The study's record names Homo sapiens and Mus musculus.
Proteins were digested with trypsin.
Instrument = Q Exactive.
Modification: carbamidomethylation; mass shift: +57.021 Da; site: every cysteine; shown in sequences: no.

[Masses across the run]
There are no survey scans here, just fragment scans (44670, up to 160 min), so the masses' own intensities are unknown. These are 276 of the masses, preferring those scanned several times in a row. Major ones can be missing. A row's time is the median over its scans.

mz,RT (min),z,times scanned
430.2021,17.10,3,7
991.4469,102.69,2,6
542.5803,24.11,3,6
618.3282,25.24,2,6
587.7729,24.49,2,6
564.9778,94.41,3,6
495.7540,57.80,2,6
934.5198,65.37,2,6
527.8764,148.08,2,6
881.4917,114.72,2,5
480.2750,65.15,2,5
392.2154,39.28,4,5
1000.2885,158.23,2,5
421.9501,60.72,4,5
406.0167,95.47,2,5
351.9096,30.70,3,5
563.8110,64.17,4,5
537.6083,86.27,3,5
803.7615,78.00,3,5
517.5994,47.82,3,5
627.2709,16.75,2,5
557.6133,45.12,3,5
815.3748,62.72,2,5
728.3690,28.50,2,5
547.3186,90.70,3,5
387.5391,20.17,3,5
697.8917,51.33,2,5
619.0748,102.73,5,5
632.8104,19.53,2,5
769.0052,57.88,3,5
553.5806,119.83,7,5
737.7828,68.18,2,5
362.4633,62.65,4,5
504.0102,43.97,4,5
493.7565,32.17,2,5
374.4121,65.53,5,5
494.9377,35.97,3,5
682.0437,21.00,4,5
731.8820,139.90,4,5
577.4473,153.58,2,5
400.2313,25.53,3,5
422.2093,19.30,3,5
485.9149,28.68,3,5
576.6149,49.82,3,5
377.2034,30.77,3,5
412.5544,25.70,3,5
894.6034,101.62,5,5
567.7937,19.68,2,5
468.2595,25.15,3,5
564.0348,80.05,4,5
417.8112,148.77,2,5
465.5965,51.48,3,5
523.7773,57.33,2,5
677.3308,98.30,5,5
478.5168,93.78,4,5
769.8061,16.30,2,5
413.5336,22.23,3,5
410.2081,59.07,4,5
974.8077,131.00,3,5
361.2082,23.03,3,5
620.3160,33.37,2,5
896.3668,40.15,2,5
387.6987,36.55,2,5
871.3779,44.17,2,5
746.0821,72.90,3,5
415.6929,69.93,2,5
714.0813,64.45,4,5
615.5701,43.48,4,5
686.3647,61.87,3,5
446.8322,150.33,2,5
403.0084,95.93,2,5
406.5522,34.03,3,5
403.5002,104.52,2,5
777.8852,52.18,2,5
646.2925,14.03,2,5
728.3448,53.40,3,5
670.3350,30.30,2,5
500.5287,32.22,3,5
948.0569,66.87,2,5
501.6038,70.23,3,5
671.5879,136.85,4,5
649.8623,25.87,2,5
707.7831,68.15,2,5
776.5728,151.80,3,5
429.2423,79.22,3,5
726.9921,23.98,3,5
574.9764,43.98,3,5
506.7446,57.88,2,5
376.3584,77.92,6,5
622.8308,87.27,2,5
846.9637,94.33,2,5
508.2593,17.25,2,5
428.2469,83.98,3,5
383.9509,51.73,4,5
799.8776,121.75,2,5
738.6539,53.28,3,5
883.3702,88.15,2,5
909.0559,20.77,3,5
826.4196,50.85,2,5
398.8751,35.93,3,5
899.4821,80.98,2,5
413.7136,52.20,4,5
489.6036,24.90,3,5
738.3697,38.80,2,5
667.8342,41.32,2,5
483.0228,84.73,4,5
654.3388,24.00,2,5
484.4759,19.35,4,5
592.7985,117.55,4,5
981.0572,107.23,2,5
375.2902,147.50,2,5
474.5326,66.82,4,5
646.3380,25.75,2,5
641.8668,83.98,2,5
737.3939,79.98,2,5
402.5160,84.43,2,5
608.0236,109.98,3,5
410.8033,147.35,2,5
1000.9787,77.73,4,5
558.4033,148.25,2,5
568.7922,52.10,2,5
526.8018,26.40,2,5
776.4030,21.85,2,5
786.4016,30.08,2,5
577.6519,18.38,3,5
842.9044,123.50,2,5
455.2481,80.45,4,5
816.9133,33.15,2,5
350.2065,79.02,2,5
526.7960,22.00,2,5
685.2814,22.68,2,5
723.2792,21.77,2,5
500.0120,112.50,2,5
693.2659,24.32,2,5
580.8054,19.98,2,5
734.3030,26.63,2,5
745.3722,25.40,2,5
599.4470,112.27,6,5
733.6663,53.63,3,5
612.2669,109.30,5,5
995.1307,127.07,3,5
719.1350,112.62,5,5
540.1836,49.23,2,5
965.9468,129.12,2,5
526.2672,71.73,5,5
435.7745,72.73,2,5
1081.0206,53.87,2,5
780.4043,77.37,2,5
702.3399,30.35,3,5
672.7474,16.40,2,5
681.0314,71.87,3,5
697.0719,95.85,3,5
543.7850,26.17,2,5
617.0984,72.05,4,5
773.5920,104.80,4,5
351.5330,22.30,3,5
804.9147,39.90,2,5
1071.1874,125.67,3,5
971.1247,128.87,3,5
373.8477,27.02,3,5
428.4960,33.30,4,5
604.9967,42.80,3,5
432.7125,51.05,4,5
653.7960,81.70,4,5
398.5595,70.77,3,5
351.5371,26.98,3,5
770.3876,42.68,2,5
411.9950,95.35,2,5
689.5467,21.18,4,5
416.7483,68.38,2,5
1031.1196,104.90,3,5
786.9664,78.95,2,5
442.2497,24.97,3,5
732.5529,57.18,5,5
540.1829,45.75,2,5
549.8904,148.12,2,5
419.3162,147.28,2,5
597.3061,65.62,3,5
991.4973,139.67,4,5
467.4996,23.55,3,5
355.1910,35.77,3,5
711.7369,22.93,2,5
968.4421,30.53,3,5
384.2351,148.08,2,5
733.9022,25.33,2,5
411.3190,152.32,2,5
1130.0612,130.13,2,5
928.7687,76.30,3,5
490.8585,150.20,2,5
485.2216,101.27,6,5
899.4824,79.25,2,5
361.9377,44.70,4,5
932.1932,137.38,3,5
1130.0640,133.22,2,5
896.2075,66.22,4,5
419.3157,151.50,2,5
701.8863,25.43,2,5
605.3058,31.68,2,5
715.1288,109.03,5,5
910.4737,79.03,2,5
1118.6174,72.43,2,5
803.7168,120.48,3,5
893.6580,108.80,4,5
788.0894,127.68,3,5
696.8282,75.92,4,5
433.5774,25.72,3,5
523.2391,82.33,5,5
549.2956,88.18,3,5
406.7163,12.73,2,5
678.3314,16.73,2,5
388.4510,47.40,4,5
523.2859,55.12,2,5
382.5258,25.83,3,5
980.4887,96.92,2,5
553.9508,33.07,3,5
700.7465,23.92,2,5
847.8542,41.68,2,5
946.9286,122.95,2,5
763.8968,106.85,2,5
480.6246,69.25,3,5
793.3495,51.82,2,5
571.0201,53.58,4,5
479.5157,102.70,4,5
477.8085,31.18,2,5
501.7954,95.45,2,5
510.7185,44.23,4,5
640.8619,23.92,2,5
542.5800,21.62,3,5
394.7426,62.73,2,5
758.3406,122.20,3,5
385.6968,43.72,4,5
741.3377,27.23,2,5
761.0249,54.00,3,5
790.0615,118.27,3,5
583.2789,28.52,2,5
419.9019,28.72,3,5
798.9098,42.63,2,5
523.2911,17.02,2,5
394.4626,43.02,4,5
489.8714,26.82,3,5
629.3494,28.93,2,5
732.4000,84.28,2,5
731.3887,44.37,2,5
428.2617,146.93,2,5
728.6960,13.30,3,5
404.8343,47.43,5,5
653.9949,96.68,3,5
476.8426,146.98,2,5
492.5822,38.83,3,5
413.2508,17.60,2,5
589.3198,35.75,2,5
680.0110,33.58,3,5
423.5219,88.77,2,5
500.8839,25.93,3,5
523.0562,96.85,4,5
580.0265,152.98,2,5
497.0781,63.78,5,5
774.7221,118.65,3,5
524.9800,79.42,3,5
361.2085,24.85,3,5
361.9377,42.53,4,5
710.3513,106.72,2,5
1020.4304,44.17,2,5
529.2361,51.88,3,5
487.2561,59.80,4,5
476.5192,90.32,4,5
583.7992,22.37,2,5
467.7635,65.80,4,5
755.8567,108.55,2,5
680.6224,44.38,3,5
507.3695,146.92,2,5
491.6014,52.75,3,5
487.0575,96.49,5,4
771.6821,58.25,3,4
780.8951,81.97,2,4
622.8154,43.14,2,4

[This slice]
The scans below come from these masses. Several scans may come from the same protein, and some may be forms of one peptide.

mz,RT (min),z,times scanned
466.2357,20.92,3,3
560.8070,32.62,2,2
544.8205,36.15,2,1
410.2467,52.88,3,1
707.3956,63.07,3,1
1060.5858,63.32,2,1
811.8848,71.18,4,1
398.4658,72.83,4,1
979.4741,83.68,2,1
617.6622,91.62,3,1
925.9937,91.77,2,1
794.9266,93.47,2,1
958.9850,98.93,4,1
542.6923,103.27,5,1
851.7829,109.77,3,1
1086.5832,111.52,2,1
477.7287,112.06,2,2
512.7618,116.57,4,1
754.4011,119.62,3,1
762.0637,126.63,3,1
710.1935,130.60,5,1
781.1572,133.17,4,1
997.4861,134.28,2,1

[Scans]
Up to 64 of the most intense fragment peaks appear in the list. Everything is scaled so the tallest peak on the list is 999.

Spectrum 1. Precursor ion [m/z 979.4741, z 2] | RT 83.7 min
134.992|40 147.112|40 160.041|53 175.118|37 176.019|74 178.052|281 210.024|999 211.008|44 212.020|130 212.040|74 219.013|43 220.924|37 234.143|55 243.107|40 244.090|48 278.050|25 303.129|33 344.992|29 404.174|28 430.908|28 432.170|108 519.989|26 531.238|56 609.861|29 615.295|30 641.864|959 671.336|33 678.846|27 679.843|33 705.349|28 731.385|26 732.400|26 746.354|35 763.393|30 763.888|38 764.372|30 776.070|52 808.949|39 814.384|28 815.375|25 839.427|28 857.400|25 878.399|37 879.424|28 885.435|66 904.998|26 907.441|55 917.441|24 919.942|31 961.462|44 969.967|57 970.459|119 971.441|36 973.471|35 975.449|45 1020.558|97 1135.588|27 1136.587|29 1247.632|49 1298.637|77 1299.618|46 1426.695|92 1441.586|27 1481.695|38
Ions assigned:
- 147.112: y1+
- 234.143: y2+
- 1020.558: y8+
- 1135.588: y9+
- 1298.637: y10+
- 1426.695: y11+
- 763.393: y12++
- 303.129: b3+
- 432.170: b4+
- 531.238: b5+
- 1481.695: b12+
- 919.942: y15-NH3++
- 404.174: a4+
- 969.967: p-H2O++
- 970.459: p-NH3++
- 1136.587: y9+ M+1
Likeliest peptide: TSNEVQYDQRLFNQSK selected as M+1 (confidence 99%)
Protein: SNW domain-containing protein 1 (SNW1, Q13573)

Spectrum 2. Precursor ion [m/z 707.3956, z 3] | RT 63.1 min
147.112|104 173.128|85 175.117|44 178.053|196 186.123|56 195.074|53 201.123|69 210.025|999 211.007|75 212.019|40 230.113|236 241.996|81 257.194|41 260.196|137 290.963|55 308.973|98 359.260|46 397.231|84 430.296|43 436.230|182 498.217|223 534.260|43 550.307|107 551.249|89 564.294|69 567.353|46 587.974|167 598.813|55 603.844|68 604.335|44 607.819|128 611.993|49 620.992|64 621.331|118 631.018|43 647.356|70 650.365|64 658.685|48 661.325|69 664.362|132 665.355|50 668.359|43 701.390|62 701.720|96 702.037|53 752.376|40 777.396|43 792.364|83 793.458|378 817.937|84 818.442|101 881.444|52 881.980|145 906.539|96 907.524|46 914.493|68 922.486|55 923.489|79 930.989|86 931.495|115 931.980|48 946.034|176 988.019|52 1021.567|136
Ions assigned:
- 147.112: y1+
- 260.196: y2+
- 359.260: y3+
- 430.296: y4+
- 567.353: y5+
- 793.458: y7+
- 397.231: y7++
- 906.539: y8+
- 1021.567: y9+
- 603.844: y11++
- 668.359: y12++
- 817.937: y15++
- 881.980: y16++
- 946.034: y17++
- 230.113: b2+
- 914.493: b8+
- 550.307: b10++
- 607.819: b11++
- 664.362: b12++
- 930.989: b17++
- 598.813: b11-H2O++
- 922.486: b17-NH3++
- 701.390: p-H2O+++
- 701.720: p-NH3+++
- 186.123: internal GK
- 257.194: internal KK
- 818.442: y15++ M+1
- 931.495: b17++ M+1
Likeliest peptide: TQKKAEVEGKDLPEHAVLK (confidence 99%)
Protein: Heterogeneous nuclear ribonucleoprotein U (HNRNPU, Q00839)

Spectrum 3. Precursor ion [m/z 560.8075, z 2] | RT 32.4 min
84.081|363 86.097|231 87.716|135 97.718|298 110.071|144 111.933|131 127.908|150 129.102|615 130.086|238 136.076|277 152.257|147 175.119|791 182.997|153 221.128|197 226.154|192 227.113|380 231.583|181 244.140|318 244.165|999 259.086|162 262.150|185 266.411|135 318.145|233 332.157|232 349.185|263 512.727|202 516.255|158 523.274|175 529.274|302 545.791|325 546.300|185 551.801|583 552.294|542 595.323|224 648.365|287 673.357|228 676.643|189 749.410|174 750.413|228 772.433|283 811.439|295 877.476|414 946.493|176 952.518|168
Ions assigned:
- 175.119: y1+
- 262.150: y2+
- 349.185: y3+
- 648.365: y6+
- 749.410: y7+
- 877.476: y8+
- 244.140: b2+
- 673.357: b6+
- 772.433: b7+
- 946.493: b9+
- 332.157: y3-NH3+
- 227.113: b2-NH3+
- 551.801: p-H2O++
- 552.294: p-NH3++
- 86.097: immonium L/I
Likeliest peptide: SRQTSLVSSR (confidence 99%)
Protein: SNW domain-containing protein 1 (SNW1, Q13573)

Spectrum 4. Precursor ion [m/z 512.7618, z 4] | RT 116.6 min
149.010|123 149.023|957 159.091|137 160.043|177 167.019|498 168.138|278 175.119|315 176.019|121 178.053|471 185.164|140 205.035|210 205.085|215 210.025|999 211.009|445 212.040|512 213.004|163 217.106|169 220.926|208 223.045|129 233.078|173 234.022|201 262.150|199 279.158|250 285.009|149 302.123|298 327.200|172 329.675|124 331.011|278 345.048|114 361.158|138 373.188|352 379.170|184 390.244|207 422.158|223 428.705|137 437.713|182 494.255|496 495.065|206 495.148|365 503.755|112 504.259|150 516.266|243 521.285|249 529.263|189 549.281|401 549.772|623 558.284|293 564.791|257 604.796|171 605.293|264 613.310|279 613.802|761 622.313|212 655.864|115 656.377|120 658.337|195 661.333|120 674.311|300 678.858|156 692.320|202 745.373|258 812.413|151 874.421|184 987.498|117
Ions assigned:
- 175.119: y1+
- 262.150: y2+
- 390.244: y3+
- 521.285: y4+
- 658.337: y5+
- 329.675: y5++
- 745.373: y6+
- 373.188: y6++
- 874.421: y7+
- 437.713: y7++
- 987.498: y8+
- 494.255: y8++
- 558.284: y9++
- 622.313: y10++
- 678.858: y11++
- 529.263: b5+
- 692.320: b6+
- 504.259: y4-NH3+
- 428.705: y7-H2O++
- 549.281: y9-H2O++
- 549.772: y9-NH3++
- 613.310: y10-H2O++
- 613.802: y10-NH3++
- 674.311: b6-H2O+
Likeliest peptide: LGTQEYLQQLESHMKSR (confidence 99%)
Protein: Enhancer of mRNA-decapping protein 4 (EDC4, Q6P2E9)

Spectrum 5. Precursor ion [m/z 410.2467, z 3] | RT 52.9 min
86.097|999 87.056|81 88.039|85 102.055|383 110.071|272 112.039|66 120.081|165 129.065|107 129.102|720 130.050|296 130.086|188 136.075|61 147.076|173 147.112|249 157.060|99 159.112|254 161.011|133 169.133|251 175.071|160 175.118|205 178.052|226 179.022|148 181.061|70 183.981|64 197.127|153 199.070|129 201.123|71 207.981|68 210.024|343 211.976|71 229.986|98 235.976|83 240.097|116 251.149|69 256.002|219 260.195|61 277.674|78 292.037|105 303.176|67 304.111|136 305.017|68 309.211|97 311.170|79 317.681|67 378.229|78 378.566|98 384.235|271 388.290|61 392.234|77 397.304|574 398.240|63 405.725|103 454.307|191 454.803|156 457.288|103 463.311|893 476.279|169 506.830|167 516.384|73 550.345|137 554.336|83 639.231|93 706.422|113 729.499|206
Ions assigned:
- 147.112: y1+
- 260.195: y2+
- 388.290: y3+
- 516.384: y4+
- 729.499: y6+
- 463.311: y8++
- 309.211: y8+++
- 506.830: y9++
- 550.345: y10++
- 130.050: b1+
- 304.111: b3+
- 129.102: y1-H2O+
- 130.086: y1-NH3+
- 454.803: y8-NH3++
- 199.070: b2-H2O+
- 102.055: a1+
- 311.170: internal PVN
- 86.097: immonium L/I
- 87.056: immonium N
Likeliest peptide: (ac)-SSSPVNVKKLK (confidence 99%)
Protein: Heterogeneous nuclear ribonucleoprotein U (HNRNPU, Q00839)

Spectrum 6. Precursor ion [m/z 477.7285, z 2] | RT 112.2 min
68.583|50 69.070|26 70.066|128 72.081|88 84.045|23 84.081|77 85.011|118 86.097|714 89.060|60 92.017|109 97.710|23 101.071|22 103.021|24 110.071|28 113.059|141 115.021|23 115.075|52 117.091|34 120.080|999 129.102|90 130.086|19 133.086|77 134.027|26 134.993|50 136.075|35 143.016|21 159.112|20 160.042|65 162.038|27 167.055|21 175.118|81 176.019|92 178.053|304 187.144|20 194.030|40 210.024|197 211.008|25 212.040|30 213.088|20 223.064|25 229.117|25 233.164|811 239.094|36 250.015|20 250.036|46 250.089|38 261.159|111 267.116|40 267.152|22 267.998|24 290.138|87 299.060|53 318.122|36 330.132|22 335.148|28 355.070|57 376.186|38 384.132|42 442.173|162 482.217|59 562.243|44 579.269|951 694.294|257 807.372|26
Ions assigned:
- 175.118: y1+
- 335.148: y2+
- 482.217: y3+
- 579.269: y4+
- 290.138: y4++
- 694.294: y5+
- 807.372: y6+
- 261.159: b2+
- 376.186: b3+
- 318.122: y2-NH3+
- 562.243: y4-NH3+
- 233.164: a2+
- 213.088: internal DP
- 229.117: internal ID
- 70.066: immonium P
- 86.097: immonium L/I
- 120.080: immonium F
Likeliest peptide: FIDPFCR (confidence 99%)
Protein: Ribosomal RNA processing protein 1 homolog A (RRP1, P56182)

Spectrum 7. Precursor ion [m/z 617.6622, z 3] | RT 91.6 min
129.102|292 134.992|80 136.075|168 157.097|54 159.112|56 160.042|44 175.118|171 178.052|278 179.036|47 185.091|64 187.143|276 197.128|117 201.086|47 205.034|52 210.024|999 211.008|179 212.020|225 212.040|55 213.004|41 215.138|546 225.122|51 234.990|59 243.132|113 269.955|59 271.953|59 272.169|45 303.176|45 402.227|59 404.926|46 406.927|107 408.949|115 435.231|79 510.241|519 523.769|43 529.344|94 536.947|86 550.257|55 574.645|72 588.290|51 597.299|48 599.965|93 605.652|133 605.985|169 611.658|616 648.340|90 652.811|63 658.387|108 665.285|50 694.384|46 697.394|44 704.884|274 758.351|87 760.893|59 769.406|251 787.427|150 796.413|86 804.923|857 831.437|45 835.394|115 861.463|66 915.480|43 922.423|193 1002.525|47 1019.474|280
Ions assigned:
- 175.118: y1+
- 303.176: y2+
- 529.344: y4+
- 658.387: y5+
- 787.427: y6+
- 915.480: y7+
- 1002.525: y8+
- 648.340: y10++
- 704.884: y11++
- 769.406: y12++
- 804.923: y13++
- 861.463: y14++
- 574.645: y14+++
- 243.132: b2+
- 597.299: b10++
- 760.893: y12-NH3++
- 796.413: y13-NH3++
- 225.122: b2-H2O+
- 694.384: b6-H2O+
- 831.437: b7-H2O+
- 523.769: b9-H2O++
- 588.290: b10-H2O++
- 652.811: b11-H2O++
- 215.138: a2+
- 611.658: p-H2O+++
- 201.086: internal AE
Likeliest peptide: ELAELRHSQEELLQR (confidence 99%)
Protein: Enhancer of mRNA-decapping protein 4 (EDC4, Q6P2E9)

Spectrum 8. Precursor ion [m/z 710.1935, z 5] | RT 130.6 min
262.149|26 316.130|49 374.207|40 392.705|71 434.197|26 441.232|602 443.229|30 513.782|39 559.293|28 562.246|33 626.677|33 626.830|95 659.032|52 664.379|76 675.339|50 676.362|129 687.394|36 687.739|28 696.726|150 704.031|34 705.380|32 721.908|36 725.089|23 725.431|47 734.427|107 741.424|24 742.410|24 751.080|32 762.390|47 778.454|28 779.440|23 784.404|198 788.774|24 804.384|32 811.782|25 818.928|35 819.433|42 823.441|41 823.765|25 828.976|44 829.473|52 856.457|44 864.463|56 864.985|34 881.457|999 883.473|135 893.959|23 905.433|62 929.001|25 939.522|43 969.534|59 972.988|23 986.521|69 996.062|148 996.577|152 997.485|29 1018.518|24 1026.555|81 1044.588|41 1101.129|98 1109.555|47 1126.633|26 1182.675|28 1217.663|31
Ions assigned: nothing assigned
Likeliest peptide: unknown

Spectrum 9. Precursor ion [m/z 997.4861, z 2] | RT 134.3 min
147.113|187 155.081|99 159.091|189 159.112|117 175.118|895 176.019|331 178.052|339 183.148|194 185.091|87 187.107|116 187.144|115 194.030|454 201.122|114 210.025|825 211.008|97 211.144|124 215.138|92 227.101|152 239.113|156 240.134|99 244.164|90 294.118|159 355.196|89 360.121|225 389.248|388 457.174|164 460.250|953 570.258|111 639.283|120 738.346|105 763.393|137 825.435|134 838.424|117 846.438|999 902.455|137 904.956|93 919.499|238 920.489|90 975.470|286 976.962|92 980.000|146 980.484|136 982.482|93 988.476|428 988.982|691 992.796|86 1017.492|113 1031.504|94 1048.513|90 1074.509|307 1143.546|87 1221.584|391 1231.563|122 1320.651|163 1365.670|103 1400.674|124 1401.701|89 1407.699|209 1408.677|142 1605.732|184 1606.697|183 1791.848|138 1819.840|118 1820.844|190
Ions assigned:
- 175.118: y1+
- 389.248: y3+
- 763.393: y7+
- 919.499: y8+
- 846.438: y16++
- 360.121: b3+
- 457.174: b4+
- 570.258: b5+
- 1231.563: b11+
- 1605.732: b15+
- 1819.840: b17+
- 902.455: y8-NH3+
- 1017.492: y9-NH3+
- 1074.509: y10-NH3+
- 1221.584: y11-NH3+
- 1320.651: y12-NH3+
- 1407.699: y13-NH3+
- 639.283: b6-H2O+
- 738.346: b7-H2O+
- 1791.848: a17+
- 988.476: p-H2O++
- 988.982: p-NH3++
- 155.081: internal GP
- 159.112: internal SV-CO
- 183.148: internal PL-CO
- 187.107: internal SV
- 187.144: internal TI-CO
- 201.122: internal LS
- 211.144: internal PL
- 215.138: internal TI
- 355.196: internal GPLS
- 1820.844: b17+ M+1
Likeliest peptide: (ac)-MEGPLSVFGDRSTGETIR (confidence 90%)
Protein: T-complex protein 1 subunit alpha (TCP1, P17987)

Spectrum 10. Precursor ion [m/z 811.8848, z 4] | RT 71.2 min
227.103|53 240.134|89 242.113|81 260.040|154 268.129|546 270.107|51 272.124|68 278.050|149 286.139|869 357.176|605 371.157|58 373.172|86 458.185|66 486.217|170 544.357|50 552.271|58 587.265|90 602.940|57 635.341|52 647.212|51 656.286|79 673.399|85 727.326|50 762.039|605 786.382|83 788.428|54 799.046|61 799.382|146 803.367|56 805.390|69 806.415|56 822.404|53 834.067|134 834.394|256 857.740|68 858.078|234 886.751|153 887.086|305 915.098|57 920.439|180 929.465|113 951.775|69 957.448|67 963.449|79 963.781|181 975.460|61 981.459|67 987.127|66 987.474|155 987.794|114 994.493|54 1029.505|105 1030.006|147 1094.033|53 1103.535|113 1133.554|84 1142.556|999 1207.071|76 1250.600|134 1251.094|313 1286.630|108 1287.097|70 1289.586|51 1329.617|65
Ions assigned:
- 544.357: y5+
- 673.399: y6+
- 788.428: y7+
- 1103.535: y10+
- 552.271: y10++
- 1289.586: y12+
- 786.382: y15++
- 929.465: y18++
- 1029.505: y20++
- 1094.033: y21++
- 1142.556: y22++
- 762.039: y22+++
- 1207.071: y23++
- 1250.600: y24++
- 834.067: y24+++
- 857.740: y25+++
- 1329.617: y26++
- 886.751: y26+++
- 920.439: y27+++
- 963.449: y28+++
- 987.127: y29+++
- 286.139: b3+
- 357.176: b4+
- 486.217: b5+
- 587.265: b6+
- 1133.554: y22-H2O++
- 268.129: b3-H2O+
- 656.286: b7-H2O+
- 727.326: b8-H2O+
- 227.103: internal EP
- 272.124: internal AAE
- 373.172: internal TAAE
- 887.086: y26+++ M+1
- 963.781: y28+++ M+1
- 1030.006: y20++ M+1
- 1251.094: y24++ M+1
Likeliest peptide: (ac)-ATAAETSASEPEAESKAGPKADGEEDEVKAAR (confidence 99%)
Protein: Spliceosome associated factor 3, U4/U6 recycling protein (SART3, Q15020)

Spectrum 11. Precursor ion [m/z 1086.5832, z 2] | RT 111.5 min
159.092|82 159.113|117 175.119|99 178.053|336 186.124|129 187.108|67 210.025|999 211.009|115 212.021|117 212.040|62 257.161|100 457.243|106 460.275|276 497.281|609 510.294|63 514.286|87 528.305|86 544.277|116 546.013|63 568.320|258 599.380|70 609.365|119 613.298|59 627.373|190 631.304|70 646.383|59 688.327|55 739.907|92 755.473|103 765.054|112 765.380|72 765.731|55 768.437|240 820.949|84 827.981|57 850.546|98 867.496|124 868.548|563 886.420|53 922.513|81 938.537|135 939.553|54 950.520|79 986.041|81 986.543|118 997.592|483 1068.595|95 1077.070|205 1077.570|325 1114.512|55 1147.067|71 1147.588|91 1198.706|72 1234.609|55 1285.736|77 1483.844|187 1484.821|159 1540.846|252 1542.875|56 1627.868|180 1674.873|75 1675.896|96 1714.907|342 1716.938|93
Ions assigned:
- 175.119: y1+
- 497.281: y5+
- 568.320: y6+
- 768.437: y8+
- 867.496: y9+
- 938.537: y10+
- 1198.706: y12+
- 1285.736: y13+
- 1483.844: y15+
- 1540.846: y16+
- 1627.868: y17+
- 1714.907: y18+
- 950.520: y20++
- 986.041: y21++
- 457.243: b5+
- 544.277: b6+
- 631.304: b7+
- 688.327: b8+
- 886.420: b10+
- 1674.873: b18+
- 1068.595: y11-NH3+
- 613.298: b7-H2O+
- 1077.070: p-H2O++
- 1077.570: p-NH3++
- 186.124: internal GK
- 257.161: internal AGK
- 986.543: y21++ M+1
Likeliest peptide: EAAGKSSGPTSLFAVTVAPPGAR selected as M+1 (confidence 99%)
Protein: Heterogeneous nuclear ribonucleoprotein U (HNRNPU, Q00839)

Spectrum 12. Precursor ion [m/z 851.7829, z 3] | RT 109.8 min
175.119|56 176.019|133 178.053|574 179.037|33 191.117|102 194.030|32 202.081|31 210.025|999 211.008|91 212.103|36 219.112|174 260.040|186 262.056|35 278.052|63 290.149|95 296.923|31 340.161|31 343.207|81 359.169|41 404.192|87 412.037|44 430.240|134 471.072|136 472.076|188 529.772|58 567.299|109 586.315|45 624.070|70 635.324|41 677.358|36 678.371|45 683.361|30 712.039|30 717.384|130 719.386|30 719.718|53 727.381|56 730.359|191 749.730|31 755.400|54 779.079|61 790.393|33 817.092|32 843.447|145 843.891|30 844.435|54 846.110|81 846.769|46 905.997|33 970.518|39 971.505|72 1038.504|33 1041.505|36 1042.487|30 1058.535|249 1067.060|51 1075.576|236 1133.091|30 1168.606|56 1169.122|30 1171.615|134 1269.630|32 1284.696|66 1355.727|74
Ions assigned:
- 175.119: y1+
- 343.207: y3+
- 430.240: y4+
- 567.299: y5+
- 730.359: y6+
- 843.447: y7+
- 971.505: y8+
- 1058.535: y9+
- 529.772: y9++
- 1171.615: y10+
- 586.315: y10++
- 1284.696: y11+
- 1355.727: y12+
- 678.371: y12++
- 905.997: y16++
- 1075.576: y19++
- 755.400: y20+++
- 779.079: y21+++
- 219.112: b2+
- 290.149: b3+
- 404.192: b4+
- 1269.630: b12+
- 635.324: b12++
- 1041.505: y9-NH3+
- 719.386: y13-NH3++
- 1067.060: y19-NH3++
- 191.117: a2+
- 846.110: p-NH3+++
- 212.103: internal NP
- 340.161: internal PNQ
Likeliest peptide: FAANPNQNKNVALLSQLYHSPAR (confidence 99%)
Protein: ELAV-like protein 1 (ELAVL1, Q15717)

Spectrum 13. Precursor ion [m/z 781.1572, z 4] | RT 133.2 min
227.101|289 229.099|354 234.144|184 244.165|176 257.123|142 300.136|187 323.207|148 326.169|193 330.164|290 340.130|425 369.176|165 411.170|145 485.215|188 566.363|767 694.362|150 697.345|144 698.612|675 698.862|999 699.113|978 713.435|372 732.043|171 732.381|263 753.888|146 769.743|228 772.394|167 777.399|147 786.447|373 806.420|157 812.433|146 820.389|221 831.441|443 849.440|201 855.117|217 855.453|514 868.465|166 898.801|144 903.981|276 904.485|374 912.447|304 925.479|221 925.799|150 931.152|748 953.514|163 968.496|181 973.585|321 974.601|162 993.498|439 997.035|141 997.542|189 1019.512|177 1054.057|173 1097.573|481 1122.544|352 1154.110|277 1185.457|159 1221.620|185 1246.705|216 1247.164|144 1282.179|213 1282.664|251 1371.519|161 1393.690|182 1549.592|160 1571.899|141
Ions assigned:
- 234.144: y2+
- 849.440: y7+
- 993.498: y9+
- 1122.544: y10+
- 1221.620: y11+
- 1393.690: y13+
- 697.345: y13++
- 753.888: y14++
- 868.465: y16++
- 903.981: y17++
- 953.514: y18++
- 997.035: y19++
- 1054.057: y20++
- 1097.573: y21++
- 732.043: y21+++
- 1154.110: y22++
- 769.743: y22+++
- 812.433: y23+++
- 831.441: y24+++
- 1282.179: y25++
- 855.117: y25+++
- 898.801: y26+++
- 931.152: y27+++
- 698.612: y27++++
- 330.164: b3+
- 925.479: b27+++
- 855.453: b17-H2O++
- 257.123: internal AGQ
- 300.136: internal PMA
- 485.215: internal PMAGQ
- 698.862: y27++++ M+1
- 699.113: y27++++ M+2
- 732.381: y21+++ M+1
- 904.485: y17++ M+1
- 997.542: y19++ M+1
Likeliest peptide: SLEPMAGQLSNSVATKLTAVEGSMKENISK selected as M+1 (confidence 98%)
Protein: Enhancer of mRNA-decapping protein 4 (EDC4, Q6P2E9)

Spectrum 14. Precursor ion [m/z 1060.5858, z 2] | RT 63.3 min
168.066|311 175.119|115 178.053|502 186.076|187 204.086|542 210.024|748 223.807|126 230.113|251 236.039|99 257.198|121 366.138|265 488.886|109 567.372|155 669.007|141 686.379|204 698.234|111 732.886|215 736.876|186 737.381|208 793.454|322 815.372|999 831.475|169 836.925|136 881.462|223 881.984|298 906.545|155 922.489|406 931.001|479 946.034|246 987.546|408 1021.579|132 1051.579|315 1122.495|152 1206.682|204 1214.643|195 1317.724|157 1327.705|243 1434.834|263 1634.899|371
The same neutral mass as scan 2, at another charge and at about the same time. Shared peaks include that scan's b2+, b17++, y7+, y8+, y9+, y16++ and y17++.
Ions assigned:
- 567.372: y5+
- 793.454: y7+
- 906.545: y8+
- 1021.579: y9+
- 1206.682: y11+
- 1634.899: y15+
- 881.984: y16++
- 946.034: y17++
- 230.113: b2+
- 686.379: b6+
- 1214.643: b11+
- 1327.705: b12+
- 881.462: b16++
- 931.001: b17++
- 987.546: b18++
- 1317.724: y12-H2O+
- 836.925: b15-H2O++
- 922.489: b17-NH3++
- 1051.579: p-H2O++
- 257.198: internal KK
Likeliest peptide: TQKKAEVEGKDLPEHAVLK (confidence 99%)
Protein: Heterogeneous nuclear ribonucleoprotein U (HNRNPU, Q00839)

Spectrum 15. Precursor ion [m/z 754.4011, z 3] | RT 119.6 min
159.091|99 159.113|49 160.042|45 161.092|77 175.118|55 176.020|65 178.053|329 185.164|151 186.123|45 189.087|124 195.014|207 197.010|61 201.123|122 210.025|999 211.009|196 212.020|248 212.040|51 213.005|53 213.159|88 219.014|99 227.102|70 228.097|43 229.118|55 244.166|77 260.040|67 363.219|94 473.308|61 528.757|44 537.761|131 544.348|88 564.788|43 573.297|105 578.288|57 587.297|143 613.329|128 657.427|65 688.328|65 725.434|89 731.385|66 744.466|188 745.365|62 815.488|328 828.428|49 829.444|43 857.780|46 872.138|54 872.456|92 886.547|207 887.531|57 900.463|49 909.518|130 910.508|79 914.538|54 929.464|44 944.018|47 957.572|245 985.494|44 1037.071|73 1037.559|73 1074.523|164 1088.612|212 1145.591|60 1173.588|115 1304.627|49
Ions assigned:
- 473.308: y4+
- 544.348: y5+
- 657.427: y6+
- 744.466: y7+
- 815.488: y8+
- 886.547: y9+
- 957.572: y10+
- 1088.612: y11+
- 944.018: y18++
- 1037.071: y20++
- 189.087: b2+
- 1074.523: b10+
- 537.761: b10++
- 1173.588: b11+
- 587.297: b11++
- 1304.627: b12+
- 688.328: b13++
- 228.097: b3-H2O+
- 528.757: b10-H2O++
- 578.288: b11-H2O++
- 161.092: a2+
- 1145.591: a11+
Likeliest peptide: STGETIRSQNVMAAASIANIVK (confidence 99%)
Protein: T-complex protein 1 subunit alpha (TCP1, P17987)

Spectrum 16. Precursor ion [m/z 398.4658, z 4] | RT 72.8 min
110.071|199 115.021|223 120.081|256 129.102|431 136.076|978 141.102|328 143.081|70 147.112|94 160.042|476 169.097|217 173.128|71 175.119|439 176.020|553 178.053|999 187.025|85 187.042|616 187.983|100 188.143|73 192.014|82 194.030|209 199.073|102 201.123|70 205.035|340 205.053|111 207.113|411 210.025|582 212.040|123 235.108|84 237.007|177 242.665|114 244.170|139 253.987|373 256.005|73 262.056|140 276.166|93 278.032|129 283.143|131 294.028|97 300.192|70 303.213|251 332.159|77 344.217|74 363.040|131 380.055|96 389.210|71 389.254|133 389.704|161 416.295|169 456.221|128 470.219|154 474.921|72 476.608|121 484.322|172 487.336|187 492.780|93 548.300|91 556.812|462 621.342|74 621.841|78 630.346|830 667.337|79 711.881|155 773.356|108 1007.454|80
Ions assigned:
- 175.119: y1+
- 303.213: y2+
- 416.295: y3+
- 487.336: y4+
- 244.170: y4++
- 492.780: y8++
- 556.812: y9++
- 630.346: y10++
- 711.881: y11++
- 474.921: y11+++
- 169.097: b2+
- 332.159: b3+
- 548.300: y9-NH3++
- 621.342: y10-H2O++
- 621.841: y10-NH3++
- 141.102: a2+
- 120.081: immonium F
- 136.076: immonium Y
Likeliest peptide: PAYFQRPEN(deam)ALKR (confidence 95%)
Protein: Eukaryotic translation initiation factor 3 subunit A (EIF3A, Q14152)

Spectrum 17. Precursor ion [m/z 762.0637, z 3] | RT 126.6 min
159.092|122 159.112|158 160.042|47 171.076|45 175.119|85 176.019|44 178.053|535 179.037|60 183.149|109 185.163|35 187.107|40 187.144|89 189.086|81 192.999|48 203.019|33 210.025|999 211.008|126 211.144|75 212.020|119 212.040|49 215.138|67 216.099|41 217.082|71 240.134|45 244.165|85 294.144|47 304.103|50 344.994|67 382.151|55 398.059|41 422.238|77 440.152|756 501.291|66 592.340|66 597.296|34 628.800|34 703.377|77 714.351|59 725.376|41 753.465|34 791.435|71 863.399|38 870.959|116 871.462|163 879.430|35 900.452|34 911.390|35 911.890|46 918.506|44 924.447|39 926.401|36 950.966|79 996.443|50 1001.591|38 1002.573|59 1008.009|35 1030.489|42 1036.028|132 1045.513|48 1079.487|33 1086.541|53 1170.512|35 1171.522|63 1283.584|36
Ions assigned:
- 294.144: y2+
- 422.238: y3+
- 592.340: y5+
- 791.435: y7+
- 1001.591: y9+
- 501.291: y9++
- 189.086: b2+
- 1170.512: b10+
- 1283.584: b11+
- 703.377: y6-NH3+
- 171.076: b2-H2O+
Likeliest peptide: STCTINYSKDLPLAQGIKFQ (confidence 90%)
Protein: Alpha-aminoadipic semialdehyde dehydrogenase (ALDH7A1, P49419)

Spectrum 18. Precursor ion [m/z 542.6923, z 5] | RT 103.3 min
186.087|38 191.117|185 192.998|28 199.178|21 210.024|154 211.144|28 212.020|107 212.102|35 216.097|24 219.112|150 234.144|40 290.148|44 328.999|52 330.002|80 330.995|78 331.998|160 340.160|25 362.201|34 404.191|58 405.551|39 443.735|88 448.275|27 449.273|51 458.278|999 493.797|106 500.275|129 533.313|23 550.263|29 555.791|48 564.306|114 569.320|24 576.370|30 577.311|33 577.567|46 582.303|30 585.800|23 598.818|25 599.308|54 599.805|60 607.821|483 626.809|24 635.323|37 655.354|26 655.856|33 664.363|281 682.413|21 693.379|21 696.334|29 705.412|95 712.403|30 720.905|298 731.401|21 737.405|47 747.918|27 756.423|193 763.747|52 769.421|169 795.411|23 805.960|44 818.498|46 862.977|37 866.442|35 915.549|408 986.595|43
Compared with scan 12, the neutral mass is about 156.10 Da heavier. Shared peaks include that scan's b2+, b3+, b4+ and b12++. Shifted by that mass, divided by the ion's charge: that scan's y9++ to 607.821 (y10++ here), y10++ to 664.363 (y11++ here), y12++ to 756.423 (y13++ here).
Ions assigned:
- 362.201: y6++
- 443.735: y7++
- 500.275: y8++
- 564.306: y9++
- 607.821: y10++
- 405.551: y10+++
- 664.363: y11++
- 720.905: y12++
- 756.423: y13++
- 805.960: y14++
- 862.977: y15++
- 769.421: y20+++
- 219.112: b2+
- 290.148: b3+
- 404.191: b4+
- 550.263: b10++
- 599.805: b11++
- 635.323: b12++
- 569.320: y5-NH3+
- 555.791: y9-NH3++
- 598.818: y10-H2O++
- 599.308: y10-NH3++
- 655.354: y11-H2O++
- 655.856: y11-NH3++
- 747.918: y13-NH3++
- 626.809: b12-NH3++
- 191.117: a2+
- 186.087: internal AN
- 212.102: internal NP
- 216.097: internal SQ
- 340.160: internal PNQ
Likeliest peptide: FAANPNQNKNVALLSQLYHSPARR (confidence 99%)
Protein: ELAV-like protein 1 (ELAVL1, Q15717)

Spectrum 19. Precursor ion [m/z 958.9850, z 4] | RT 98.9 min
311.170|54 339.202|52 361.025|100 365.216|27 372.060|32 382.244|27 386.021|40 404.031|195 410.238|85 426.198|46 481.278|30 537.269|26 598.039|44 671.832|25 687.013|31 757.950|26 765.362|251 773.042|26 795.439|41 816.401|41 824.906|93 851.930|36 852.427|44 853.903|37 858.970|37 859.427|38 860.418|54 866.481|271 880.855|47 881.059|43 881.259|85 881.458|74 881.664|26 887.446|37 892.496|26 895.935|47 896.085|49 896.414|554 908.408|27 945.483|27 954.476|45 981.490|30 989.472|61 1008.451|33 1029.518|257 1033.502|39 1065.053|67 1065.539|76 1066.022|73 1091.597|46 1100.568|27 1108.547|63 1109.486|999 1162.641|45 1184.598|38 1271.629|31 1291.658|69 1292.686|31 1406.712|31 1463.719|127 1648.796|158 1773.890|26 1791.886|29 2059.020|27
Ions assigned:
- 365.216: y3+
- 1108.547: y10+
- 1648.796: y16+
- 824.906: y16++
- 860.418: y17++
- 895.935: y18++
- 945.483: y19++
- 1029.518: y21++
- 1065.053: y22++
- 1100.568: y23++
- 1184.598: y25++
- 795.439: b8+
- 866.481: b9+
- 1091.597: b11+
- 1162.641: b12+
- 1291.658: b13+
- 1406.712: b14+
- 1463.719: b15+
- 816.401: b17++
- 851.930: b18++
- 1773.890: b19+
- 887.446: b19++
- 311.170: internal AAAP
- 339.202: internal APAV
- 410.238: internal PAVAA
- 426.198: internal PQAE
- 852.427: b18++ M+1
Likeliest peptide: ALQRPSAAAPQAEN(deam)GPAAAPAVAAPAATEAPKMSNADFAK selected as M+2 (confidence 90%)
Protein: Spliceosome associated factor 3, U4/U6 recycling protein (SART3, Q15020)

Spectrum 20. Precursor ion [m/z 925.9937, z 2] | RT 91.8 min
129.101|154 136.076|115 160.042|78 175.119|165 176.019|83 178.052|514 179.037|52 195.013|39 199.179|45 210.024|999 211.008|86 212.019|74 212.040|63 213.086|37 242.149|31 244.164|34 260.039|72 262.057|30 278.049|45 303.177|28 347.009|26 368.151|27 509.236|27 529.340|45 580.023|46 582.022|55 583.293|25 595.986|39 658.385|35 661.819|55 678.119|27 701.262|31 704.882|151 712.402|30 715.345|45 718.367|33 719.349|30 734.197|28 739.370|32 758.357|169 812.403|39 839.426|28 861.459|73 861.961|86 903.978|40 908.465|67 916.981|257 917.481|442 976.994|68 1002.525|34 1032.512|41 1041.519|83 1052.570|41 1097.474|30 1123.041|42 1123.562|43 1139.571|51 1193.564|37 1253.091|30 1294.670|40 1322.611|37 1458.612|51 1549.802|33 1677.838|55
Same neutral mass as scan 7, at another charge and at about the same time. Recurring here: scan 7's y1+, y2+, y4+, y5+, y8+, y11++ and y14++.
Ions assigned:
- 175.119: y1+
- 303.177: y2+
- 529.340: y4+
- 658.385: y5+
- 1002.525: y8+
- 1139.571: y9+
- 704.882: y11++
- 861.459: y14++
- 712.402: b6+
- 1322.611: b11+
- 661.819: b11++
- 718.367: b12++
- 916.981: p-H2O++
- 917.481: p-NH3++
- 861.961: y14++ M+1
Likeliest peptide: ELAELRHSQEELLQR (confidence 99%)
Protein: Enhancer of mRNA-decapping protein 4 (EDC4, Q6P2E9)

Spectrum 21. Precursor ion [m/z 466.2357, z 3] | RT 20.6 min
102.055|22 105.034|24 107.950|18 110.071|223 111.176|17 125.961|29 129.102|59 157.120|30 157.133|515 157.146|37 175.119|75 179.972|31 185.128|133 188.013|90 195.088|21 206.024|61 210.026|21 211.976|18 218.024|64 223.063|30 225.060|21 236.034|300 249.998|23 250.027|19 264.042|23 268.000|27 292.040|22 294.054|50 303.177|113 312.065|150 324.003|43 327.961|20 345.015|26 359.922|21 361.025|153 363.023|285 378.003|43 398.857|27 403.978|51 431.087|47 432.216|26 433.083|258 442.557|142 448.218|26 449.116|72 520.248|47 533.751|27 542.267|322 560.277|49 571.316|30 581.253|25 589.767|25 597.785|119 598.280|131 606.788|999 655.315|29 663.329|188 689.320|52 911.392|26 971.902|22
Ions assigned:
- 175.119: y1+
- 303.177: y2+
- 432.216: y3+
- 560.277: y4+
- 689.320: y5+
- 542.267: y8++
- 606.788: y9++
- 663.329: y10++
- 442.557: y10+++
- 185.128: b2+
- 571.316: b5+
- 533.751: y8-NH3++
- 597.785: y9-H2O++
- 598.280: y9-NH3++
- 157.133: a2+
- 102.055: immonium E
- 110.071: immonium H
Likeliest peptide: ALETRHEQEQR (confidence 99%)
Protein: Enhancer of mRNA-decapping protein 4 (EDC4, Q6P2E9)

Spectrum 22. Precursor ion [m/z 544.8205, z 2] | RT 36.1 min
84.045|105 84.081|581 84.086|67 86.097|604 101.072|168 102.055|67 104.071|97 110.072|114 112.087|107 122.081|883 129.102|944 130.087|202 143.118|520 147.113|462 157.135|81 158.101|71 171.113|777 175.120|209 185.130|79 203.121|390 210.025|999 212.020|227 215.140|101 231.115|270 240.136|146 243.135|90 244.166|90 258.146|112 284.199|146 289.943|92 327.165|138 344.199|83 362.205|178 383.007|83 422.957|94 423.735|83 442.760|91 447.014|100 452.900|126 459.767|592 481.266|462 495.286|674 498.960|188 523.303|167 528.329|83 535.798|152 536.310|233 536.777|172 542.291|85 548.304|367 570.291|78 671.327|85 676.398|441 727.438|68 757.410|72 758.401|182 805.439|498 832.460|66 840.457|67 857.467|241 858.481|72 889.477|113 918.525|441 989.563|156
Ions assigned:
- 147.113: y1+
- 362.205: y3+
- 548.304: y5+
- 676.398: y6+
- 805.439: y7+
- 918.525: y8+
- 459.767: y8++
- 989.563: y9+
- 495.286: y9++
- 171.113: b2+
- 284.199: b3+
- 727.438: b7+
- 129.102: y1-H2O+
- 130.087: y1-NH3+
- 258.146: y2-NH3+
- 143.118: a2+
- 536.310: p-NH3++
- 157.135: internal AL-CO
- 185.130: internal AL
- 215.140: internal LE-CO
- 243.135: internal LE
- 84.045: immonium E-H2O
- 84.081: immonium K-NH3
- 86.097: immonium L/I
- 101.072: immonium Q
- 102.055: immonium E
Likeliest peptide: VALEKSVSQK (confidence 99%)
Protein: SNW domain-containing protein 1 (SNW1, Q13573)

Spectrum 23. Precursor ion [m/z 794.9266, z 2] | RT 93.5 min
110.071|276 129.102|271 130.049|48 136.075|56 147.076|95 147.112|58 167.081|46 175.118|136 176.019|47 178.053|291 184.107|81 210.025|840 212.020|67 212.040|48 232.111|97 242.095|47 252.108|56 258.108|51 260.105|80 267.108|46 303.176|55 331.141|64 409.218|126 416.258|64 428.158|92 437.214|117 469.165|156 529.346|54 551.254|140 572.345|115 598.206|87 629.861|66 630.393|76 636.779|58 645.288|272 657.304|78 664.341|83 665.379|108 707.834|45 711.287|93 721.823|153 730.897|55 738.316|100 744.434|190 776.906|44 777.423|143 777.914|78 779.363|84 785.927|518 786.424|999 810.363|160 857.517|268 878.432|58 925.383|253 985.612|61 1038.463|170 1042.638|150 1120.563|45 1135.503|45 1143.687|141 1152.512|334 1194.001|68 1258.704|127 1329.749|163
Ions assigned:
- 175.118: y1+
- 303.176: y2+
- 416.258: y3+
- 529.346: y4+
- 630.393: y5+
- 744.434: y6+
- 857.517: y7+
- 985.612: y8+
- 1042.638: y9+
- 1143.687: y10+
- 572.345: y10++
- 1258.704: y11+
- 629.861: y11++
- 1329.749: y12+
- 665.379: y12++
- 730.897: y13++
- 260.105: b2+
- 331.141: b3+
- 242.095: b2-H2O+
- 428.158: b4-H2O+
- 232.111: a2+
- 785.927: p-H2O++
- 786.424: p-NH3++
Likeliest peptide: QMADTGKLNTLLQR (confidence 99%)
Protein: Heterogeneous nuclear ribonucleoprotein U (HNRNPU, Q00839)

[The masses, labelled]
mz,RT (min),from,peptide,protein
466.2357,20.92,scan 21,ALETRHEQEQR,EDC4
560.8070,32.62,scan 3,SRQTSLVSSR,SNW1
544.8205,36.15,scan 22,VALEKSVSQK,SNW1
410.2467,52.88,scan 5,(ac)-SSSPVNVKKLK,HNRNPU
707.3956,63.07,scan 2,TQKKAEVEGKDLPEHAVLK,HNRNPU
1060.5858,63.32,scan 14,TQKKAEVEGKDLPEHAVLK,HNRNPU
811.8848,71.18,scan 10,(ac)-ATAAETSASEPEAESKAGPKADGEEDEVKAAR,SART3
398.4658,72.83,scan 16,PAYFQRPEN(deam)ALKR,EIF3A
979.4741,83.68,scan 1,TSNEVQYDQRLFNQSK selected as M+1,SNW1
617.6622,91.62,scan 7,ELAELRHSQEELLQR,EDC4
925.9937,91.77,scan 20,ELAELRHSQEELLQR,EDC4
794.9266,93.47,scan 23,QMADTGKLNTLLQR,HNRNPU
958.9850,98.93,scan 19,ALQRPSAAAPQAEN(deam)GPAAAPAVAAPAATEAPKMSNADFAK selected as M+2,SART3
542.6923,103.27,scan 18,FAANPNQNKNVALLSQLYHSPARR,ELAVL1
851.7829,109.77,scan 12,FAANPNQNKNVALLSQLYHSPAR,ELAVL1
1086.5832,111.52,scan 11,EAAGKSSGPTSLFAVTVAPPGAR selected as M+1,HNRNPU
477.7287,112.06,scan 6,FIDPFCR,RRP1
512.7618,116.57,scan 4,LGTQEYLQQLESHMKSR,EDC4
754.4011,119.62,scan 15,STGETIRSQNVMAAASIANIVK,TCP1
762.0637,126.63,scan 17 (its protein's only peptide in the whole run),STCTINYSKDLPLAQGIKFQ,ALDH7A1 (rests on one peptide)
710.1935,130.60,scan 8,no label,-
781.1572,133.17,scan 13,SLEPMAGQLSNSVATKLTAVEGSMKENISK selected as M+1,EDC4
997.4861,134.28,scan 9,(ac)-MEGPLSVFGDRSTGETIR,TCP1

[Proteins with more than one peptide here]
- Scans 1, 3 and 22: 3 peptides of SNW domain-containing protein 1 (SNW1, Q13573). These scans cover residues 29-38, 149-158 and 401-416 of its 536 residues.
- Scans 2, 5, 11, 14 and 23: 4 peptides of Heterogeneous nuclear ribonucleoprotein U (HNRNPU, Q00839). These scans cover residues 2-12, 182-204, 545-558 and 617-635 of its 825 residues.
- Scans 4, 7, 13, 20 and 21: 4 peptides of Enhancer of mRNA-decapping protein 4 (EDC4, Q6P2E9). These scans cover residues 960-974, 993-1003, 1058-1087 and 1143-1159 of its 1401 residues.
- Scans 9 and 15: 2 peptides of T-complex protein 1 subunit alpha (TCP1, P17987). These scans cover residues 1-33 of its 556 residues.
- Scans 10 and 19: 2 peptides of Spliceosome associated factor 3, U4/U6 recycling protein (SART3, Q15020). These scans cover residues 2-33 and 919-958 of its 963 residues.
- Scans 12 and 18: 2 peptides of ELAV-like protein 1 (ELAVL1, Q15717). These scans cover residues 183-206 of its 326 residues.